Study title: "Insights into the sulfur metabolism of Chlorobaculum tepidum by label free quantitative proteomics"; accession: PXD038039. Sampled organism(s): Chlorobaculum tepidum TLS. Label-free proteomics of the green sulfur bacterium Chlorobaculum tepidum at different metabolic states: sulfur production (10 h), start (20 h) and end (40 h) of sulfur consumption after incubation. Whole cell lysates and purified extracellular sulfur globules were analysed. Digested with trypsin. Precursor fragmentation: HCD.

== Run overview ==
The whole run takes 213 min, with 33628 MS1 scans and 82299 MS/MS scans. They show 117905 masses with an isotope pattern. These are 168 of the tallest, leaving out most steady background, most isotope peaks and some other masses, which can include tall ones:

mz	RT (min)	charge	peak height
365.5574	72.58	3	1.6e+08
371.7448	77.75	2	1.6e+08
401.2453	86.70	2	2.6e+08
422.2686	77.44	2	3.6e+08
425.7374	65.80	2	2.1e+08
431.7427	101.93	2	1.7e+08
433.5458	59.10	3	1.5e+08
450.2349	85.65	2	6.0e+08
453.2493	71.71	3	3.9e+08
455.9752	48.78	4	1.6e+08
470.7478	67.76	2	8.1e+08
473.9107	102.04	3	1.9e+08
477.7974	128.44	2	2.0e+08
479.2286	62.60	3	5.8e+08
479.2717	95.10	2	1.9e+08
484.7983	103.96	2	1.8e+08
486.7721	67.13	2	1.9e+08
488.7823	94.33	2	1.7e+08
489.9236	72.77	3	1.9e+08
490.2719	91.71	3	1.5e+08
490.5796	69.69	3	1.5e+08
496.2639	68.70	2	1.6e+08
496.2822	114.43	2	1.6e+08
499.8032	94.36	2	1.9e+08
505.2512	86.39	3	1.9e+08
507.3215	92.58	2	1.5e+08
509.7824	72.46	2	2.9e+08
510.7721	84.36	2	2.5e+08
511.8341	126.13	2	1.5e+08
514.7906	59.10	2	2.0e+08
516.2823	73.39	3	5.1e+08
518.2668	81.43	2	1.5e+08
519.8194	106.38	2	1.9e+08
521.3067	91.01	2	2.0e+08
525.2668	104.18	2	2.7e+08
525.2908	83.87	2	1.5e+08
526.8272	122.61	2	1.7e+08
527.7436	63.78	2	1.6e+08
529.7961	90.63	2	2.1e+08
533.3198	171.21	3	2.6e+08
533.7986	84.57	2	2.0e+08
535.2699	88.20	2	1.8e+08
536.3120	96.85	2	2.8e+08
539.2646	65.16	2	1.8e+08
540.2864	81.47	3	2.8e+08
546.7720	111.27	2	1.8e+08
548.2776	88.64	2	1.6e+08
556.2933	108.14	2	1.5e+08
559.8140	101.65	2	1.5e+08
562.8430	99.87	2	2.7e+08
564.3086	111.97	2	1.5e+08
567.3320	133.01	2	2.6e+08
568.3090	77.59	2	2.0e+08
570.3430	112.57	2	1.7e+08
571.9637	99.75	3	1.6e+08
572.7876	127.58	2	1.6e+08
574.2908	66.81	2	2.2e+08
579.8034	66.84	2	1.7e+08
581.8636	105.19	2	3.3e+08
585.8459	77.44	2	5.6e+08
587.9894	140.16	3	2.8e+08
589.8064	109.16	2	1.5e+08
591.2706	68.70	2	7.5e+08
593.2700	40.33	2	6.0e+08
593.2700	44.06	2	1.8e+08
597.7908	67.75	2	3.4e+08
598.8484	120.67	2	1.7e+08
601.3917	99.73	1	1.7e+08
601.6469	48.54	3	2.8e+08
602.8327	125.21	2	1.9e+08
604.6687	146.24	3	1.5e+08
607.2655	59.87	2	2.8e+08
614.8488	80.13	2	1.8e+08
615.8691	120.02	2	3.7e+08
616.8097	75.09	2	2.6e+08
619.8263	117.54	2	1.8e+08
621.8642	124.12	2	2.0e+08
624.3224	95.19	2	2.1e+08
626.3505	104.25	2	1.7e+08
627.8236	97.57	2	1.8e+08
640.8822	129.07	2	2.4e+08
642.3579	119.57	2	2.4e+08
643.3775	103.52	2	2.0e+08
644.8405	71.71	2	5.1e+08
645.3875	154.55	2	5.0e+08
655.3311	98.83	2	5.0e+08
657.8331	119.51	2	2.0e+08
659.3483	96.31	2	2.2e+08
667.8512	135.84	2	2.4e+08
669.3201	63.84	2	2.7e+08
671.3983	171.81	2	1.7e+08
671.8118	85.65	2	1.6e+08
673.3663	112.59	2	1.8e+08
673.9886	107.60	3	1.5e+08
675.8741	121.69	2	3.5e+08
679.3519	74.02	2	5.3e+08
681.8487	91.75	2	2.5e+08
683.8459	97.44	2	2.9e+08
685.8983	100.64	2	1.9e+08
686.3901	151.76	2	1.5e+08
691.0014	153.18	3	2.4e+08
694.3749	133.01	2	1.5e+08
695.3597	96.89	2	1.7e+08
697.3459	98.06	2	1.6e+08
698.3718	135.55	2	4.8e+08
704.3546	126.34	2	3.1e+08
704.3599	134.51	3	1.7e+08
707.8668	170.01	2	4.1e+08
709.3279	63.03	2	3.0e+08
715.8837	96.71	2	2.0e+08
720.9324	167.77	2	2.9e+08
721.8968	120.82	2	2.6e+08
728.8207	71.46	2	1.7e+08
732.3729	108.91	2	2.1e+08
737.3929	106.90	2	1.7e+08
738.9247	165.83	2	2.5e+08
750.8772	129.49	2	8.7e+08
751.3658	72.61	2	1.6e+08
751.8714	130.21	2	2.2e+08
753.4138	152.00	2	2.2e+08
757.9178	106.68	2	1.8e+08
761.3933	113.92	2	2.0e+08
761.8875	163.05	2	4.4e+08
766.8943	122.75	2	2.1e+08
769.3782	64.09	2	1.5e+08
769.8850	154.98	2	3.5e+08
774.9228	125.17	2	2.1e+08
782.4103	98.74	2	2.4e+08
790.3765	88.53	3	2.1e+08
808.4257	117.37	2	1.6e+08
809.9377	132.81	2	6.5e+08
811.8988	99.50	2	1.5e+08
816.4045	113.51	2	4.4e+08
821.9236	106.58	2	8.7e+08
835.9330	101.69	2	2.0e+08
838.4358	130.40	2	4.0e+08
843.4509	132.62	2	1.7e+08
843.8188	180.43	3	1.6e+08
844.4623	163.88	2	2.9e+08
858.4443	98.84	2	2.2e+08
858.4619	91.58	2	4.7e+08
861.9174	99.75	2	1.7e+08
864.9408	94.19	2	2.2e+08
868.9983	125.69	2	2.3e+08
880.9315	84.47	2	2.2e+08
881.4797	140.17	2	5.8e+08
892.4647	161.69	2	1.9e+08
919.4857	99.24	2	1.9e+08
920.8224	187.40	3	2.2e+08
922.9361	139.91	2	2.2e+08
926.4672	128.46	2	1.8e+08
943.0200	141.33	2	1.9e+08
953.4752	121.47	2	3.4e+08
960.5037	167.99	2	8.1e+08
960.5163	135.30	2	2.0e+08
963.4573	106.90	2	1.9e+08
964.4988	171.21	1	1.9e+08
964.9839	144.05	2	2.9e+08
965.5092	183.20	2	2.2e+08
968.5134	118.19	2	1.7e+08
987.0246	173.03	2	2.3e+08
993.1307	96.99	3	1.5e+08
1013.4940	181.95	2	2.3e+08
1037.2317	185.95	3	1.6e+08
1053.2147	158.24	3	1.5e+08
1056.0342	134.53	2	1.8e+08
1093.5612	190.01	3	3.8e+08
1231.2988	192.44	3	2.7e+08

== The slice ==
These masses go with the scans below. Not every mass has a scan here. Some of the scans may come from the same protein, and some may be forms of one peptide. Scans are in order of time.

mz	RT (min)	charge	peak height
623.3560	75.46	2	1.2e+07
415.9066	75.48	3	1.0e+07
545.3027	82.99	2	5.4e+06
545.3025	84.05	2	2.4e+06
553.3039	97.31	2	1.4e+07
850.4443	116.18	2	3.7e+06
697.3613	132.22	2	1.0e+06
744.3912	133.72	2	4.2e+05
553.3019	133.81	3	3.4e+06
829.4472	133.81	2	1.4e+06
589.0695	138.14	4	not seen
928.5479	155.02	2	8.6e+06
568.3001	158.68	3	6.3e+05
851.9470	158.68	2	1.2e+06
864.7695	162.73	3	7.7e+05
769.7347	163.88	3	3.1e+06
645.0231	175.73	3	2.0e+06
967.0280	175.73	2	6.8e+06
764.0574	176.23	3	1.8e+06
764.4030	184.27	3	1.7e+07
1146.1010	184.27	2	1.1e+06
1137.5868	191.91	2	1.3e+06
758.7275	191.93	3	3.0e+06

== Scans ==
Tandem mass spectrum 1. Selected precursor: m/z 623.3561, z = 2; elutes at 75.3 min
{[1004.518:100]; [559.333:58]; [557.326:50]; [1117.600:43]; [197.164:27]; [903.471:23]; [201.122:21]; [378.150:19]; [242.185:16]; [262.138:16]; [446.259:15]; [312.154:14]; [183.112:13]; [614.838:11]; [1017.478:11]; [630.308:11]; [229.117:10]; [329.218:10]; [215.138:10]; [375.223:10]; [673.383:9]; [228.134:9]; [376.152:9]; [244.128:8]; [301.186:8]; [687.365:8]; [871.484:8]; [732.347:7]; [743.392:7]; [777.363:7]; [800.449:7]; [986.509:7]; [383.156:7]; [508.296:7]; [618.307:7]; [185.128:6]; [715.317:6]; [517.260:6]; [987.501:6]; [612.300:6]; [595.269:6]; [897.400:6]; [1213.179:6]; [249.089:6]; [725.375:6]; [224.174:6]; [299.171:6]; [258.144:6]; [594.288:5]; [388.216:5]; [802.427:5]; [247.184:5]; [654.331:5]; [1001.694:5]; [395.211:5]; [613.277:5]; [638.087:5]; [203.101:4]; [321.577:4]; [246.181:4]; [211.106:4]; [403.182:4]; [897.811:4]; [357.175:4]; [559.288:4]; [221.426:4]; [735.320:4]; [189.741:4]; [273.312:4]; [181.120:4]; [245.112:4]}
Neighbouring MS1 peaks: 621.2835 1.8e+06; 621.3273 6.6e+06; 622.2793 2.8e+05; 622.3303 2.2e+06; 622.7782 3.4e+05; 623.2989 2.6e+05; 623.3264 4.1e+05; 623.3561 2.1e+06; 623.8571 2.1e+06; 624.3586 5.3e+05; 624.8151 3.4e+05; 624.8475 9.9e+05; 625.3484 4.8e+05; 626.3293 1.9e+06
Call: KITTENLALDK (confidence 99%)
Source protein: Signal recognition particle protein (ffh, Q8KD87)
Fragment annotation:
262.138 → y(2)
375.223 → y(3)
446.259 → y(4)
673.383 → y(6)
802.427 → y(7)
903.471 → y(8)
1004.518 → y(9)
1117.600 → y(10)
242.185 → b(2)
687.365 → b(6)
800.449 → b(7)
871.484 → b(8)
244.128 → y(2)-18
245.112 → y(2)-17
986.509 → y(9)-18
987.501 → y(9)-17
224.174 → b(2)-18
614.838 → precursor-17^2
299.171 → NLA internal
357.175 → ENL internal

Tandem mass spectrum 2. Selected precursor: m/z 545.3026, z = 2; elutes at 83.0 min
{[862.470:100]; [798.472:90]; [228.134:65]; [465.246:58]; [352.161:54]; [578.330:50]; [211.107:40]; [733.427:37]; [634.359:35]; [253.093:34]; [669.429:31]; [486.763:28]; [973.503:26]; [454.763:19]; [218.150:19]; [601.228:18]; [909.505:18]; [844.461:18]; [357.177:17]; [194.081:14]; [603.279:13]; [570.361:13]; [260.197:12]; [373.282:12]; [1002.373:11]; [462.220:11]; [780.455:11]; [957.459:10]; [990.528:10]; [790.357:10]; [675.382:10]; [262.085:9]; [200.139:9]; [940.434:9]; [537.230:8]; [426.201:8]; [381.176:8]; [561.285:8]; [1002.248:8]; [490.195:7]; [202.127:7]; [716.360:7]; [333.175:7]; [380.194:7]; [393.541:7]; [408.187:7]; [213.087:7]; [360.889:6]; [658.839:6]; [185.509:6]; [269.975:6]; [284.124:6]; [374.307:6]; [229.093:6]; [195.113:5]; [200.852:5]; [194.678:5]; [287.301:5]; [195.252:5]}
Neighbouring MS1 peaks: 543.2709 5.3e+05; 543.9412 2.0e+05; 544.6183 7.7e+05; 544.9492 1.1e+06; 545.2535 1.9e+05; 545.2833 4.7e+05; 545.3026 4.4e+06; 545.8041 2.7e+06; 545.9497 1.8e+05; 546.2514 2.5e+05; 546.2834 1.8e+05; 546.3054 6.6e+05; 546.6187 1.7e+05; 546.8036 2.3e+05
Call: VQEVNM[Oxidation]LLK (confidence 99%)
Source protein: Signal recognition particle protein (ffh, Q8KD87)
Fragment annotation:
260.197 → y(2)
373.282 → y(3)
634.359 → y(5)
733.427 → y(6)
862.470 → y(7)
990.528 → y(8)
228.134 → b(2)
357.177 → b(3)
570.361 → y(5)-64
669.429 → y(6)-64
798.472 → y(7)-64
844.461 → y(7)-18
973.503 → y(8)-17
486.763 → y(8)-18^2
211.107 → b(2)-17
200.139 → a(2)
490.195 → EVNM[Oxidation] internal
Apparently also in the isolation window: DHVIIPPANNVEDAK [z=3] - y(2) 218.150, b(2) 253.093, y(3) 333.175, b(3) 352.161, y(4) 462.220, b(4) 465.246, y(5) 561.285, b(5) 578.330, b(6) 675.382, y(9) 957.459

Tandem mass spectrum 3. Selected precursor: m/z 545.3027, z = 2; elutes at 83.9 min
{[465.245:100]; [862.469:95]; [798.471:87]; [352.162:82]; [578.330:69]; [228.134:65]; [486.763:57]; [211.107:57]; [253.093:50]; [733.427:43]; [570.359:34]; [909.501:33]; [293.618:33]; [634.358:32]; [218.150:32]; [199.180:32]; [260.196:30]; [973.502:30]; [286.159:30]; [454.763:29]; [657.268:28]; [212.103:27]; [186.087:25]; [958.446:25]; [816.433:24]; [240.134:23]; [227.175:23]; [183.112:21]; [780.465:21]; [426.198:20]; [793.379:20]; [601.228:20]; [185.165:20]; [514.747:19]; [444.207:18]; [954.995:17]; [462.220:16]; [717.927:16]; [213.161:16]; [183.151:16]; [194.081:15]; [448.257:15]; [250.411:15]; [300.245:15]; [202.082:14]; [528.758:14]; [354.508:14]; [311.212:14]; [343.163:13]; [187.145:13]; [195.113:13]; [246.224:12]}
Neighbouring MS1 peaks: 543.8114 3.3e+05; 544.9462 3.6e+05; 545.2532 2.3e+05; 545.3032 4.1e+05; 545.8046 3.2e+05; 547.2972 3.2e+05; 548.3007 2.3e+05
The same precursor as scan 2. Shared peaks include that scan's b(2), y(2), y(5), y(6) and y(7).
Call: VQEVNM[Oxidation]LLK (confidence 99%)
Source protein: Signal recognition particle protein (ffh, Q8KD87)
Fragment annotation:
260.196 → y(2)
634.358 → y(5)
733.427 → y(6)
862.469 → y(7)
228.134 → b(2)
570.359 → y(5)-64
798.471 → y(7)-64
973.502 → y(8)-17
486.763 → y(8)-18^2
211.107 → b(2)-17
343.163 → EVN internal
Apparently also in the isolation window: DHVIIPPANNVEDAK [z=3] - y(2) 218.150, b(2) 253.093, b(3) 352.162, y(4) 462.220, b(4) 465.245, b(5) 578.330

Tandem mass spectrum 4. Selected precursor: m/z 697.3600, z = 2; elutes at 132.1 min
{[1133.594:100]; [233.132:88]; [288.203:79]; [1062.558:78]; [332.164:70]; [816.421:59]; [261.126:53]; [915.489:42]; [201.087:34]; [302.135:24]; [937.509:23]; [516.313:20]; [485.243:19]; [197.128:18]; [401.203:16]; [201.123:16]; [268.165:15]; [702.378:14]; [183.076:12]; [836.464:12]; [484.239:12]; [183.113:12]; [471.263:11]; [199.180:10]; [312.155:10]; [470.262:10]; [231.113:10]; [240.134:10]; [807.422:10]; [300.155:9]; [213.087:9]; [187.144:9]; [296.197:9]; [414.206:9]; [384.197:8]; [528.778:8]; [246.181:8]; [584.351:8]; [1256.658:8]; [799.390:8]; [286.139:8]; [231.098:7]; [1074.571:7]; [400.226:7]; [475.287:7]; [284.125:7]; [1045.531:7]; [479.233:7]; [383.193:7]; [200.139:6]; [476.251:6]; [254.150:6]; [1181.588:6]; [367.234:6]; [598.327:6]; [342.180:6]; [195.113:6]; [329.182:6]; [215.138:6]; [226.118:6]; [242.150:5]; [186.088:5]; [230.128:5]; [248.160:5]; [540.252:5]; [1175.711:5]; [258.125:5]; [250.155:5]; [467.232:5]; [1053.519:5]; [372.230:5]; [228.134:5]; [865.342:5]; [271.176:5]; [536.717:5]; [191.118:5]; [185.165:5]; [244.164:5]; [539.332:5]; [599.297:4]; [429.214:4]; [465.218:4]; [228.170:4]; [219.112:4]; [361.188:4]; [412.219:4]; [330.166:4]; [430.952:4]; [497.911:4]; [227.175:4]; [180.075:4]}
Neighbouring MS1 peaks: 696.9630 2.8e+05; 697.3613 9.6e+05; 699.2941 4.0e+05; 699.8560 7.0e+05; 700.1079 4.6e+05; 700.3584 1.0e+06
Call: M[Oxidation]IAFVNADLDIR (confidence 99%)
Source protein: Cell division ATP-binding protein FtsE (ftsE, Q8KEU2)
Fragment annotation:
288.203 → y(2)
516.313 → y(4)
702.378 → y(6)
816.421 → y(7)
915.489 → y(8)
1062.558 → y(9)
1133.594 → y(10)
261.126 → b(2)
332.164 → b(3)
479.233 → b(4)
271.176 → y(2)-17
799.390 → y(7)-17
1045.531 → y(9)-17
197.128 → b(2)-64
268.165 → b(3)-64
233.132 → a(2)
186.088 → NA internal
191.118 → AF-28 internal
219.112 → AF internal
300.155 → ADL internal
361.188 → FVN internal

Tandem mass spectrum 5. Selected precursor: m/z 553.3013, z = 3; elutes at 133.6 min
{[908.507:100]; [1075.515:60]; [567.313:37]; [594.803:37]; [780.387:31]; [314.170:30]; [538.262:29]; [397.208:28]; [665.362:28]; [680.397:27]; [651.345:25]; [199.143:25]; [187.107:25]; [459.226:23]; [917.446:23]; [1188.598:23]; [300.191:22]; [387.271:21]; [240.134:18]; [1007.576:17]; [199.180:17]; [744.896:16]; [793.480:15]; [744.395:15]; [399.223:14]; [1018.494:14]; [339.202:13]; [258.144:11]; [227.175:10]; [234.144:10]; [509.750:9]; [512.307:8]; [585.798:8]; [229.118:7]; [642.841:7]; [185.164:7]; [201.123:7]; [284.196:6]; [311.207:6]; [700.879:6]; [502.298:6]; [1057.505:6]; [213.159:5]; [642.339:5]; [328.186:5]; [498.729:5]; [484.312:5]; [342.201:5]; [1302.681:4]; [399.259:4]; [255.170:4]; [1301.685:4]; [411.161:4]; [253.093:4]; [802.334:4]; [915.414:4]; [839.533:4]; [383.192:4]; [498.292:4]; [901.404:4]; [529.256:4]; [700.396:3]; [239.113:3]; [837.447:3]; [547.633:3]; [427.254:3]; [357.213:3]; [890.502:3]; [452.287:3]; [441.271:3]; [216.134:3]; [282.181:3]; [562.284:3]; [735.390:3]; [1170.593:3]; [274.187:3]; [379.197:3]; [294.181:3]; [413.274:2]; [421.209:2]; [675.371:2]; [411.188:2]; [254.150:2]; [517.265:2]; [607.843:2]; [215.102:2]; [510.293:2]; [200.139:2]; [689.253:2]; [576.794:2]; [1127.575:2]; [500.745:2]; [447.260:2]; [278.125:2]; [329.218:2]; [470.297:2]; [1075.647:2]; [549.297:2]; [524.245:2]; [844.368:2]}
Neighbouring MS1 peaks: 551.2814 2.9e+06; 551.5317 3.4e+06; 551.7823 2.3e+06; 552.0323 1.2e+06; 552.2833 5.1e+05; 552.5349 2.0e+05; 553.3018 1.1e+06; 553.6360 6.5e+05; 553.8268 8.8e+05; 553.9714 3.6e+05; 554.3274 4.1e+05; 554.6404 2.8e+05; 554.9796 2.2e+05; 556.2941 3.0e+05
Call: GISVIIGTHDYDLVR (confidence 99%)
Source protein: Cell division ATP-binding protein FtsE (ftsE, Q8KEU2)
Fragment annotation:
274.187 → y(2)
387.271 → y(3)
502.298 → y(4)
665.362 → y(5)
780.387 → y(6)
917.446 → y(7)
459.226 → y(7)^2
1018.494 → y(8)
509.750 → y(8)^2
1075.515 → y(9)
538.262 → y(9)^2
1188.598 → y(10)
594.803 → y(10)^2
1301.685 → y(11)
651.345 → y(11)^2
700.879 → y(12)^2
744.395 → y(13)^2
258.144 → b(3)
357.213 → b(4)
470.297 → b(5)
500.745 → y(8)-18^2
1057.505 → y(9)-18
529.256 → y(9)-18^2
1170.593 → y(10)-18
585.798 → y(10)-18^2
642.339 → y(11)-18^2
735.390 → y(13)-18^2
240.134 → b(3)-18
339.202 → b(4)-18
452.287 → b(5)-18
329.218 → a(4)
185.164 → VI-28 internal
187.107 → SV internal
199.180 → II-28 internal
201.123 → IS internal
213.159 → VI internal
227.175 → II internal
229.118 → DL internal
239.113 → TH internal
253.093 → HD internal
282.181 → ISV-18 internal
284.196 → IIG internal
300.191 → ISV internal
328.186 → DLV internal
411.161 → GTHD internal
413.274 → ISVI internal
642.841 → y(11)-18^2 M+1
744.896 → y(13)^2 M+1
1302.681 → y(11) M+1
Apparently also in the isolation window: VVDLLGIYSK [z=2] - b(2) 199.143, y(2) 234.144, b(3) 314.170, y(3) 397.208, b(4) 427.254, y(4) 510.293, y(5) 567.313, y(6) 680.397, y(7) 793.480, y(8) 908.507, y(9) 1007.576

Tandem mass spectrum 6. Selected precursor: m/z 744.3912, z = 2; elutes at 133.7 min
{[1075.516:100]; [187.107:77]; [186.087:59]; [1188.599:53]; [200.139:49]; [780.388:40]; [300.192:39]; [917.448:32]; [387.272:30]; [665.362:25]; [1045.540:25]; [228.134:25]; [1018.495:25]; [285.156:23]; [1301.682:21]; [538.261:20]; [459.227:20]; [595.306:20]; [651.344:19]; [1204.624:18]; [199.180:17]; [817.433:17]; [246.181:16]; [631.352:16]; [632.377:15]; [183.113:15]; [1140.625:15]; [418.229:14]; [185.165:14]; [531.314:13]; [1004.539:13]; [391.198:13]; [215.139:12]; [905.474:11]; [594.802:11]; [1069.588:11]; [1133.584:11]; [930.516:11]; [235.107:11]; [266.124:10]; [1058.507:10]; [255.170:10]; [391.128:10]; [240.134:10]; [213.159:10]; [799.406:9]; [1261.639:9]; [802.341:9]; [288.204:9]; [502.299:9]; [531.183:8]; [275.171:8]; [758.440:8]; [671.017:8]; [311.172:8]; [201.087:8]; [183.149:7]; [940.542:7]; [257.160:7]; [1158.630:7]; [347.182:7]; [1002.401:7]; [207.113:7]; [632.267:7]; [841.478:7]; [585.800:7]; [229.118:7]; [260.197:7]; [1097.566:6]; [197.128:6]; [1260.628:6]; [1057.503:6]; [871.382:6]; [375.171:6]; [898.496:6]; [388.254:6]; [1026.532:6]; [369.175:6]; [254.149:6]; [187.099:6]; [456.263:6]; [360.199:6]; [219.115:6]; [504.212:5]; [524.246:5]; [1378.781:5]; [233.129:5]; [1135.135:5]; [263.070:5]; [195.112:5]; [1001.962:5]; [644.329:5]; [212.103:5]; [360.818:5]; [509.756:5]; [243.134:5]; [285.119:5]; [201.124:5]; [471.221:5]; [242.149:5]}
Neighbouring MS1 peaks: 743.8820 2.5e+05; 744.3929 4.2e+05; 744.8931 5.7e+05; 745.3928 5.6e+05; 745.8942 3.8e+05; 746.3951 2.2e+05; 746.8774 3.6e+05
Relative to scan 5, the neutral mass is about 170.11 Da lighter. Recurring here: that scan's y(8), y(8)^2, y(9), y(9)^2, y(10), y(10)^2, y(11) and y(11)^2. Moved by the same mass: scan 5's b(5) to 300.192 (b(3) here).
Call: SVIIGTHDYDLVR (confidence 90%)
Source protein: Cell division ATP-binding protein FtsE (ftsE, Q8KEU2)
Fragment annotation:
387.272 → y(3)
502.299 → y(4)
665.362 → y(5)
780.388 → y(6)
917.448 → y(7)
459.227 → y(7)^2
1018.495 → y(8)
509.756 → y(8)^2
1075.516 → y(9)
538.261 → y(9)^2
1188.599 → y(10)
594.802 → y(10)^2
1301.682 → y(11)
651.344 → y(11)^2
187.107 → b(2)
300.192 → b(3)
257.160 → y(2)-17
1057.503 → y(9)-18
585.800 → y(10)-18^2
185.165 → VI-28 internal
201.124 → DL-28 internal
213.159 → VI internal
229.118 → DL internal
531.183 → HDYD internal

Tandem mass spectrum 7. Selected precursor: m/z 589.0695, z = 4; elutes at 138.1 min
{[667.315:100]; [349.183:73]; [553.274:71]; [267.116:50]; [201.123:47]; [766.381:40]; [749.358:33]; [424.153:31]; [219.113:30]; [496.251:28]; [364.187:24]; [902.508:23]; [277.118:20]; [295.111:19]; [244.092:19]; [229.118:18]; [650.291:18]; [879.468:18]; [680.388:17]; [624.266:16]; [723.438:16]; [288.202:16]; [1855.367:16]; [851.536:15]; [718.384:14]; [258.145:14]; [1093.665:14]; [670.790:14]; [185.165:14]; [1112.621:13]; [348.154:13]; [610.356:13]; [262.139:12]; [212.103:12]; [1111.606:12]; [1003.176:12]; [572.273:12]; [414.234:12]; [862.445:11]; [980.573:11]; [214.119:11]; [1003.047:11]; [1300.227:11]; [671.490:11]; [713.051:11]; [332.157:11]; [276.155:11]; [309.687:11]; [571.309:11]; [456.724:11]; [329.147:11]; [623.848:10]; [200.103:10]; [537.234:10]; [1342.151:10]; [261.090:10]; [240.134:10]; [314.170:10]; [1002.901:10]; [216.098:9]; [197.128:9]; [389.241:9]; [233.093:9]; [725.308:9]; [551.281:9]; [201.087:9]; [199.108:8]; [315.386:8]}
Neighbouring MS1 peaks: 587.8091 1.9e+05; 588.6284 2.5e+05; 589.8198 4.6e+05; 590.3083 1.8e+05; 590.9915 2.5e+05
Call: SLYMEIKPVKGEVIVNGFSSR (confidence 99%)
Source protein: Cell division ATP-binding protein FtsE (ftsE, Q8KEU2)
Fragment annotation:
349.183 → y(3)
496.251 → y(4)
553.274 → y(5)
667.315 → y(6)
766.381 → y(7)
879.468 → y(8)
718.384 → y(19)^3
201.123 → b(2)
364.187 → b(3)
624.266 → b(5)
623.848 → b(11)^2
1003.047 → b(18)^2
332.157 → y(3)-17
650.291 → y(6)-17
749.358 → y(7)-17
862.445 → y(8)-17
197.128 → PV internal
214.119 → VN internal
229.118 → EV internal
233.093 → ME-28 internal
261.090 → ME internal
267.116 → YM-28 internal
295.111 → YM internal
414.234 → VKGE internal
424.153 → YME internal
537.234 → LYME internal
610.356 → PVKGEV internal

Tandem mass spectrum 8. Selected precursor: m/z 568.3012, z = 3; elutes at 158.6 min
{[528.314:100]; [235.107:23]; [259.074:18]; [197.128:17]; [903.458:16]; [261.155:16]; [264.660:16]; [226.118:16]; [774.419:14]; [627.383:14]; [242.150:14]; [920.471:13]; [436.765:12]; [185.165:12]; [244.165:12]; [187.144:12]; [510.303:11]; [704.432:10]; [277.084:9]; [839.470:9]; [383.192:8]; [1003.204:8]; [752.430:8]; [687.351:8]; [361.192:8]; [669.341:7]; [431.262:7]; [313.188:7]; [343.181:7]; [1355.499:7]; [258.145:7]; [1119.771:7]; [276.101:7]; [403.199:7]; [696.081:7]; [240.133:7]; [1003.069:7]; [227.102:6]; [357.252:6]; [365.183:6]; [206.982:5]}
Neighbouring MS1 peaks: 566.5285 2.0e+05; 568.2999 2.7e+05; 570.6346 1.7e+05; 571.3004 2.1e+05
Call: MGSIQGLIEM[Oxidation]VPGLNK (confidence 99%)
Source protein: Signal recognition particle protein (ffh, Q8KD87)
Fragment annotation:
261.155 → y(2)
431.262 → y(4)
528.314 → y(5)
264.660 → y(5)^2
627.383 → y(6)
774.419 → y(7)
903.458 → y(8)
276.101 → b(3)
687.351 → b(7)
669.341 → b(7)-18
197.128 → VP internal
240.133 → GSI-18 internal
242.150 → IQ internal
258.145 → GSI internal
259.074 → EM[Oxidation]-18 internal
277.084 → EM[Oxidation] internal

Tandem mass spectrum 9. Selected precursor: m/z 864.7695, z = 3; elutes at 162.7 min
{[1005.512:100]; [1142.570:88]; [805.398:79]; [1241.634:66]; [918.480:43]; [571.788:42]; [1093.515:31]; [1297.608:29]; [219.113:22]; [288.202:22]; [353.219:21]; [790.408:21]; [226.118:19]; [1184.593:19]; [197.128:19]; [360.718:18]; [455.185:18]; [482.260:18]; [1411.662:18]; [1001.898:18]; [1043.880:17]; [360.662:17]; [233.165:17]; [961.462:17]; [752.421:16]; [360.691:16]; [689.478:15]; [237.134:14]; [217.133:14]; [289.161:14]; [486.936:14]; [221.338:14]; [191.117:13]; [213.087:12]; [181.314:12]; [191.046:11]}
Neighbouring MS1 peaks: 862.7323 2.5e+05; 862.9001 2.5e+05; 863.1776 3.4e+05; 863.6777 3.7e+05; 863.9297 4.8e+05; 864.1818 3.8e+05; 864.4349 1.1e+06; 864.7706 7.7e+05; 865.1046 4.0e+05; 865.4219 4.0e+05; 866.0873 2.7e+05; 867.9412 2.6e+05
Call: unidentified
Several fragments fit a peptide of similar m/z: ELKETMGSVDFIVHSIGMSQNIR [z=3] - y(2) 288.202, y(7) 805.398, y(8) 918.480, y(9) 1005.512, y(10) 1142.570, y(11) 1241.634

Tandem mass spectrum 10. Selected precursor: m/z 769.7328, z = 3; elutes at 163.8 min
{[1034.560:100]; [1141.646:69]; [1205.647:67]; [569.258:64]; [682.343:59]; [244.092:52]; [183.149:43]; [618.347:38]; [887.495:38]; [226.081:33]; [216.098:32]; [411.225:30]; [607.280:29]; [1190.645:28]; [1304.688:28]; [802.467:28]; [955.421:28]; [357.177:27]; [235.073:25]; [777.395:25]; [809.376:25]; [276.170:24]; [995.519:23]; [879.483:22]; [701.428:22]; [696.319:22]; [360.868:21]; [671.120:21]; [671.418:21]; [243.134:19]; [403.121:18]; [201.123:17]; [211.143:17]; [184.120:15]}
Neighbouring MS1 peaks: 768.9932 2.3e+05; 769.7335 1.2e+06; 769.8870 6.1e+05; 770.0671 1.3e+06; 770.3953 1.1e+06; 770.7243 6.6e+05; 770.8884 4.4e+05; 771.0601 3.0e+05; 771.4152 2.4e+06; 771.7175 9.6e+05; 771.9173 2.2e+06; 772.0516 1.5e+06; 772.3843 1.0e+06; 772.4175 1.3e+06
Call: QDLENINFKPIEAIISSM[Oxidation]TK (confidence 90%)
Source protein: Signal recognition particle protein (ffh, Q8KD87)
Fragment annotation:
569.258 → y(5)
682.343 → y(6)
995.519 → y(9)
1205.647 → y(11)
244.092 → b(2)
357.177 → b(3)
618.347 → y(6)-64
802.467 → y(8)-64
1141.646 → y(11)-64
226.081 → b(2)-18
696.319 → b(6)-17
809.376 → b(7)-18
216.098 → a(2)
411.225 → PIEA internal
Apparently also in the isolation window: M[Oxidation]SGGGVFTDILAAAGR [z=2] - b(2) 235.073, y(7) 671.418, y(9) 887.495, y(10) 1034.560, y(12) 1190.645, y(14) 1304.688

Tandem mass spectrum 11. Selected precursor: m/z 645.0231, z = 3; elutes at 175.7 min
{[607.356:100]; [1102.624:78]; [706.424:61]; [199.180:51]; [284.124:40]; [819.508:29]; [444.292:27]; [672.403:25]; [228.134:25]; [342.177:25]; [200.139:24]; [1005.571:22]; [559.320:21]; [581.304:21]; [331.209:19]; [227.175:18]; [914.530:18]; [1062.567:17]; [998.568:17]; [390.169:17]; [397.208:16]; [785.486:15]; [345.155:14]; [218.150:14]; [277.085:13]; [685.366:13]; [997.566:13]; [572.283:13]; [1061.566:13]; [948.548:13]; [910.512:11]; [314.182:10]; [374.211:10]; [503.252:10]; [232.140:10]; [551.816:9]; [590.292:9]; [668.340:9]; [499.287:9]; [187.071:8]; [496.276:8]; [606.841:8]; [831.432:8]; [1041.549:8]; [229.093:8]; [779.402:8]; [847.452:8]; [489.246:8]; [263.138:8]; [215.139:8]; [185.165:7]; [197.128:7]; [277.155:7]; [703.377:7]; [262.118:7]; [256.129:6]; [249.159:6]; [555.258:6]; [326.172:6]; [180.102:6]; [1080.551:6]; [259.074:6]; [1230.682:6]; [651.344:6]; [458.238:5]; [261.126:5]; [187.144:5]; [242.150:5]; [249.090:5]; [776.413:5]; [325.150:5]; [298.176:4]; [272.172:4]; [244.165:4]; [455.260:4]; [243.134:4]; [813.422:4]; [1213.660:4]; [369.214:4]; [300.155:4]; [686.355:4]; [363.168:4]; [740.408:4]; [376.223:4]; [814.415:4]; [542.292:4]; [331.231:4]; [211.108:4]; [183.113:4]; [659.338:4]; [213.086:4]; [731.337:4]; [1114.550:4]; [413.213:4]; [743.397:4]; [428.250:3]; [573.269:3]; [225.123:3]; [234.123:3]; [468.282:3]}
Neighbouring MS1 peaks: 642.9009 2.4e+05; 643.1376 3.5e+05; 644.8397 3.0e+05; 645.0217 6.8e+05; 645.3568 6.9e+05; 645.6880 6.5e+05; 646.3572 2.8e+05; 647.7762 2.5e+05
Call: NLNFTIQPGELVYIVGR (confidence 99%)
Source protein: Cell division ATP-binding protein FtsE (ftsE, Q8KEU2)
Fragment annotation:
232.140 → y(2)
331.209 → y(3)
444.292 → y(4)
607.356 → y(5)
706.424 → y(6)
819.508 → y(7)
948.548 → y(8)
1005.571 → y(9)
1102.624 → y(10)
551.816 → y(10)^2
1230.682 → y(11)
228.134 → b(2)
342.177 → b(3)
489.246 → b(4)
590.292 → b(5)
703.377 → b(6)
831.432 → b(7)
1114.550 → b(10)
1213.660 → y(11)-17
606.841 → y(11)-18^2
211.108 → b(2)-17
325.150 → b(3)-17
572.283 → b(5)-18
573.269 → b(5)-17
685.366 → b(6)-18
686.355 → b(6)-17
813.422 → b(7)-18
814.415 → b(7)-17
200.139 → a(2)
314.182 → a(3)
187.071 → GE internal
187.144 → TI-28 internal
197.128 → TI-18 internal
215.139 → TI internal
225.123 → EL-18 internal
234.123 → NF-28 internal
242.150 → IQ internal
243.134 → EL internal
249.159 → YI-28 internal
262.118 → NF internal
263.138 → VY internal
277.155 → YI internal
284.124 → PGE internal
300.155 → GEL internal
345.155 → NFT-18 internal
363.168 → NFT internal
376.223 → LVY internal
397.208 → PGEL internal
496.276 → PGELV internal
659.338 → PGELVY internal

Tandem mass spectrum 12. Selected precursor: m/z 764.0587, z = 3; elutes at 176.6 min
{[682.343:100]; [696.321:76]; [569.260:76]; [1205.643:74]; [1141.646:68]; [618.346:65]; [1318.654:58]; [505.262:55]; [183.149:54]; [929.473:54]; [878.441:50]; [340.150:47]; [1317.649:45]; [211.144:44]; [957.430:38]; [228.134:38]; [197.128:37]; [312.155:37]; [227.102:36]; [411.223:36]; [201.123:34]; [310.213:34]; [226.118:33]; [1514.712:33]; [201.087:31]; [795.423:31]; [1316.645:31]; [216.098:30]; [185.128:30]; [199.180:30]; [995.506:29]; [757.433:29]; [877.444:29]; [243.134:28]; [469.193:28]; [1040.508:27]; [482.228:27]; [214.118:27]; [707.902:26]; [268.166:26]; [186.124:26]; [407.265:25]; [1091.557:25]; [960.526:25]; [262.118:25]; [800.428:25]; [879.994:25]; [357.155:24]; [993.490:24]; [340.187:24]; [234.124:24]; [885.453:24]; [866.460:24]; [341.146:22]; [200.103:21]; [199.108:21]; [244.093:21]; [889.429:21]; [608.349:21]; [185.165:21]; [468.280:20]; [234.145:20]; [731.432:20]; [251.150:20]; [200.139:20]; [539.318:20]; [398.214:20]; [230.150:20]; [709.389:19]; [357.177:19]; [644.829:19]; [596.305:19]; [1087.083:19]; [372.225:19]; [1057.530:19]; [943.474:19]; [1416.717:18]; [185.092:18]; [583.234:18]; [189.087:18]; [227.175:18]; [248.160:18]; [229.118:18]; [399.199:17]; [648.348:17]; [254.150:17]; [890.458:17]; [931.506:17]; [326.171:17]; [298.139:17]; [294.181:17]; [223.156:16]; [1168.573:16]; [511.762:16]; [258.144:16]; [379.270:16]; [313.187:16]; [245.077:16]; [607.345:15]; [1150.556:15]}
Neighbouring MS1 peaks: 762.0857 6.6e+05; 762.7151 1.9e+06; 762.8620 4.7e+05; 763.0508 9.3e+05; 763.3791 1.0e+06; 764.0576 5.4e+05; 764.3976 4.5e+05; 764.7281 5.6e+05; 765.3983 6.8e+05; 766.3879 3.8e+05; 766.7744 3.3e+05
Compared with scan 10, this peptide measures about 17.02 Da lighter. The peaks in common include that scan's y(5), y(6), y(9) and y(11). Shifted by that mass: that scan's b(3) to 340.150.
Call: [Gln->pyro-Glu]-QDLENINFKPIEAIISSM[Oxidation]TK (confidence 99%)
Source protein: Signal recognition particle protein (ffh, Q8KD87)
Fragment annotation:
248.160 → y(2)
482.228 → y(4)
569.260 → y(5)
682.343 → y(6)
795.423 → y(7)
398.214 → y(7)^2
866.460 → y(8)
995.506 → y(9)
1205.643 → y(11)
340.150 → b(3)
469.193 → b(4)
583.234 → b(5)
696.321 → b(6)
957.430 → b(8)
230.150 → y(2)-18
505.262 → y(5)-64
618.346 → y(6)-64
731.432 → y(7)-64
931.506 → y(9)-64
1091.557 → y(10)-17
1141.646 → y(11)-64
312.155 → a(3)
340.187 → PIE internal
357.177 → LEN internal
411.223 → PIEA internal
468.280 → KPIE internal

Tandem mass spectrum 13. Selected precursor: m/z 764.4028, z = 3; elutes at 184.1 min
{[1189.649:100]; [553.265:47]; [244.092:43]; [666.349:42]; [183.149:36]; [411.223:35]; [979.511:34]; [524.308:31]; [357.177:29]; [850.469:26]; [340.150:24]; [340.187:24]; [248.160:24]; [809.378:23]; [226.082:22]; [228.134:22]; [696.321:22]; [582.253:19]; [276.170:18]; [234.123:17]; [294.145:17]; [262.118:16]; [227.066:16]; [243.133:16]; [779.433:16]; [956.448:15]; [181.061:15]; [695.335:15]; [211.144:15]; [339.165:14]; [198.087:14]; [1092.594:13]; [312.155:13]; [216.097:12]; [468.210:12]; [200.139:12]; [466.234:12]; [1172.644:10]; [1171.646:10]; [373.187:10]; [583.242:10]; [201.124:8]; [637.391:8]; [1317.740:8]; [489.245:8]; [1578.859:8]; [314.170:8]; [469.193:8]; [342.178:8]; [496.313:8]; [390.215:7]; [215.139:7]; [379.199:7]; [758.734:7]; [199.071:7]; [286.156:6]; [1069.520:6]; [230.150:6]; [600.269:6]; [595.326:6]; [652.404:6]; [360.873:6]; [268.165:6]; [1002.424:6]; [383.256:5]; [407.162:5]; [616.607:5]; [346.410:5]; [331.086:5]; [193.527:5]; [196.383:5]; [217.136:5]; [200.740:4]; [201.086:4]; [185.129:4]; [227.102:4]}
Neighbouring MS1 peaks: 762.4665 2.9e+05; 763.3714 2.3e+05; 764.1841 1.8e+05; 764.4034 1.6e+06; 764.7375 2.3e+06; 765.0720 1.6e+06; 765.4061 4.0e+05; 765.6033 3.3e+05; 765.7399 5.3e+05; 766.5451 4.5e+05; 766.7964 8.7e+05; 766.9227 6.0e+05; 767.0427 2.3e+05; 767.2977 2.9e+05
Against scan 10, the neutral mass is about 15.99 Da lighter. The peaks in common include that scan's b(2) and b(3). Shifted by that mass: that scan's y(5) to 553.265, y(6) to 666.349, y(9) to 979.511, y(11) to 1189.649.
Call: QDLENINFKPIEAIISSMTK (confidence 99%)
Source protein: Signal recognition particle protein (ffh, Q8KD87)
Fragment annotation:
248.160 → y(2)
379.199 → y(3)
466.234 → y(4)
553.265 → y(5)
666.349 → y(6)
779.433 → y(7)
390.215 → y(7)^2
850.469 → y(8)
979.511 → y(9)
1092.594 → y(10)
1189.649 → y(11)
595.326 → y(11)^2
1317.740 → y(12)
1578.859 → y(14)
244.092 → b(2)
357.177 → b(3)
230.150 → y(2)-18
1171.646 → y(11)-18
226.082 → b(2)-18
227.066 → b(2)-17
339.165 → b(3)-18
340.150 → b(3)-17
468.210 → b(4)-18
469.193 → b(4)-17
582.253 → b(5)-18
583.242 → b(5)-17
695.335 → b(6)-18
696.321 → b(6)-17
809.378 → b(7)-18
956.448 → b(8)-18
216.097 → a(2)
758.734 → precursor-17^3
183.149 → PI-28 internal
185.129 → AI internal
200.139 → NI-28 internal
201.086 → EA internal
201.124 → IS internal
211.144 → PI internal
215.139 → LE-28 internal
228.134 → NI internal
234.123 → NF-28 internal
243.133 → LE internal
262.118 → NF internal
276.170 → FK internal
314.170 → IEA internal
340.187 → PIE internal
342.178 → NIN internal
411.223 → PIEA internal
489.245 → NINF internal
524.308 → PIEAI internal
637.391 → PIEAII internal
1172.644 → y(11)-18 M+1

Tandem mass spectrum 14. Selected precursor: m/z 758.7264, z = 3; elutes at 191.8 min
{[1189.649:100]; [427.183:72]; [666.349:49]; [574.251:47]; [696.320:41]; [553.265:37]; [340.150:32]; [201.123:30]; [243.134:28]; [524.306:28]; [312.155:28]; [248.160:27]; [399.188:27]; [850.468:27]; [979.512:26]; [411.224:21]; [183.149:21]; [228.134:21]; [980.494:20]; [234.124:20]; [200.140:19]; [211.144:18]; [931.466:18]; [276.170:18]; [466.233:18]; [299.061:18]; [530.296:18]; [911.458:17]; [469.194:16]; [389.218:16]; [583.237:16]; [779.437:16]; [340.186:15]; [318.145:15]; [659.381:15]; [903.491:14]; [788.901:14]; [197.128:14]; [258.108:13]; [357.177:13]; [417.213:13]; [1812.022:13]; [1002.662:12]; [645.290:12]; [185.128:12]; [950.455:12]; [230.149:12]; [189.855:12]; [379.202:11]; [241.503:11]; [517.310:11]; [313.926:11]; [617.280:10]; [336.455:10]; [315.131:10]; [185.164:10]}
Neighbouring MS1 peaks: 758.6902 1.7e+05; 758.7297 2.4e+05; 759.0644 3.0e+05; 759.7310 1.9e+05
Relative to scan 12, the neutral mass is about 16.00 Da lighter. The peaks in common include scan 12's b(3), b(4), b(5), b(6) and y(2). Moved by the same mass: that scan's y(4) to 466.233, y(5) to 553.265, y(6) to 666.349, y(7) to 779.437, y(8) to 850.468.
Call: [Gln->pyro-Glu]-QDLENINFKPIEAIISSMTK (confidence 99%)
Source protein: Signal recognition particle protein (ffh, Q8KD87)
Fragment annotation:
248.160 → y(2)
379.202 → y(3)
466.233 → y(4)
553.265 → y(5)
666.349 → y(6)
779.437 → y(7)
850.468 → y(8)
979.512 → y(9)
1189.649 → y(11)
659.381 → y(12)^2
903.491 → y(16)^2
340.150 → b(3)
469.194 → b(4)
583.237 → b(5)
696.320 → b(6)
230.149 → y(2)-18
312.155 → a(3)
183.149 → PI-28 internal
185.128 → AI internal
200.140 → NI-28 internal
201.123 → IS internal
211.144 → PI internal
228.134 → NI internal
243.134 → LE internal
276.170 → FK internal
340.186 → PIE internal
357.177 → LEN internal
411.224 → PIEA internal
524.306 → PIEAI internal

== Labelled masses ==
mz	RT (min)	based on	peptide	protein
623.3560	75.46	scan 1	KITTENLALDK	ffh
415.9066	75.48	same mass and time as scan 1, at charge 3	KITTENLALDK	ffh
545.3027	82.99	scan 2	VQEVNM[Oxidation]LLK	ffh
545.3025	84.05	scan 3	VQEVNM[Oxidation]LLK	ffh
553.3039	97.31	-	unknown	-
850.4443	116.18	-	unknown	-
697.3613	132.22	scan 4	M[Oxidation]IAFVNADLDIR	ftsE
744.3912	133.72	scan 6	SVIIGTHDYDLVR	ftsE
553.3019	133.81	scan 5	GISVIIGTHDYDLVR	ftsE
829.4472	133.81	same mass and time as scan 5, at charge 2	GISVIIGTHDYDLVR	ftsE
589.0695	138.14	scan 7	SLYMEIKPVKGEVIVNGFSSR	ftsE
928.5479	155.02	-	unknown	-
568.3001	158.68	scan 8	MGSIQGLIEM[Oxidation]VPGLNK	ffh
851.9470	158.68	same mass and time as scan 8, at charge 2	MGSIQGLIEM[Oxidation]VPGLNK	ffh
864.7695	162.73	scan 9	unknown	-
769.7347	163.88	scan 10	QDLENINFKPIEAIISSM[Oxidation]TK	ffh
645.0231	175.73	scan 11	NLNFTIQPGELVYIVGR	ftsE
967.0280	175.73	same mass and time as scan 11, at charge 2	NLNFTIQPGELVYIVGR	ftsE
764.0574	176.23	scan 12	[Gln->pyro-Glu]-QDLENINFKPIEAIISSM[Oxidation]TK	ffh
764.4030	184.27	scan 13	QDLENINFKPIEAIISSMTK	ffh
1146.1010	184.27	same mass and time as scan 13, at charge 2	QDLENINFKPIEAIISSMTK	ffh
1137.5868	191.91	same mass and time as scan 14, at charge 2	[Gln->pyro-Glu]-QDLENINFKPIEAIISSMTK	ffh
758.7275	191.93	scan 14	[Gln->pyro-Glu]-QDLENINFKPIEAIISSMTK	ffh

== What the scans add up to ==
- Scans 1, 2, 3, 8, 10, 12, 13 and 14: 4 peptides of Signal recognition particle protein (ffh, Q8KD87). These scans cover residues 342-357, 362-381, 406-414 and 435-445 of its 449 residues.
- Scans 4, 5, 6, 7 and 11: 5 peptides of Cell division ATP-binding protein FtsE (ftsE, Q8KEU2). These scans cover residues 1-12, 19-35, 46-66 and 186-200 of its 239 residues.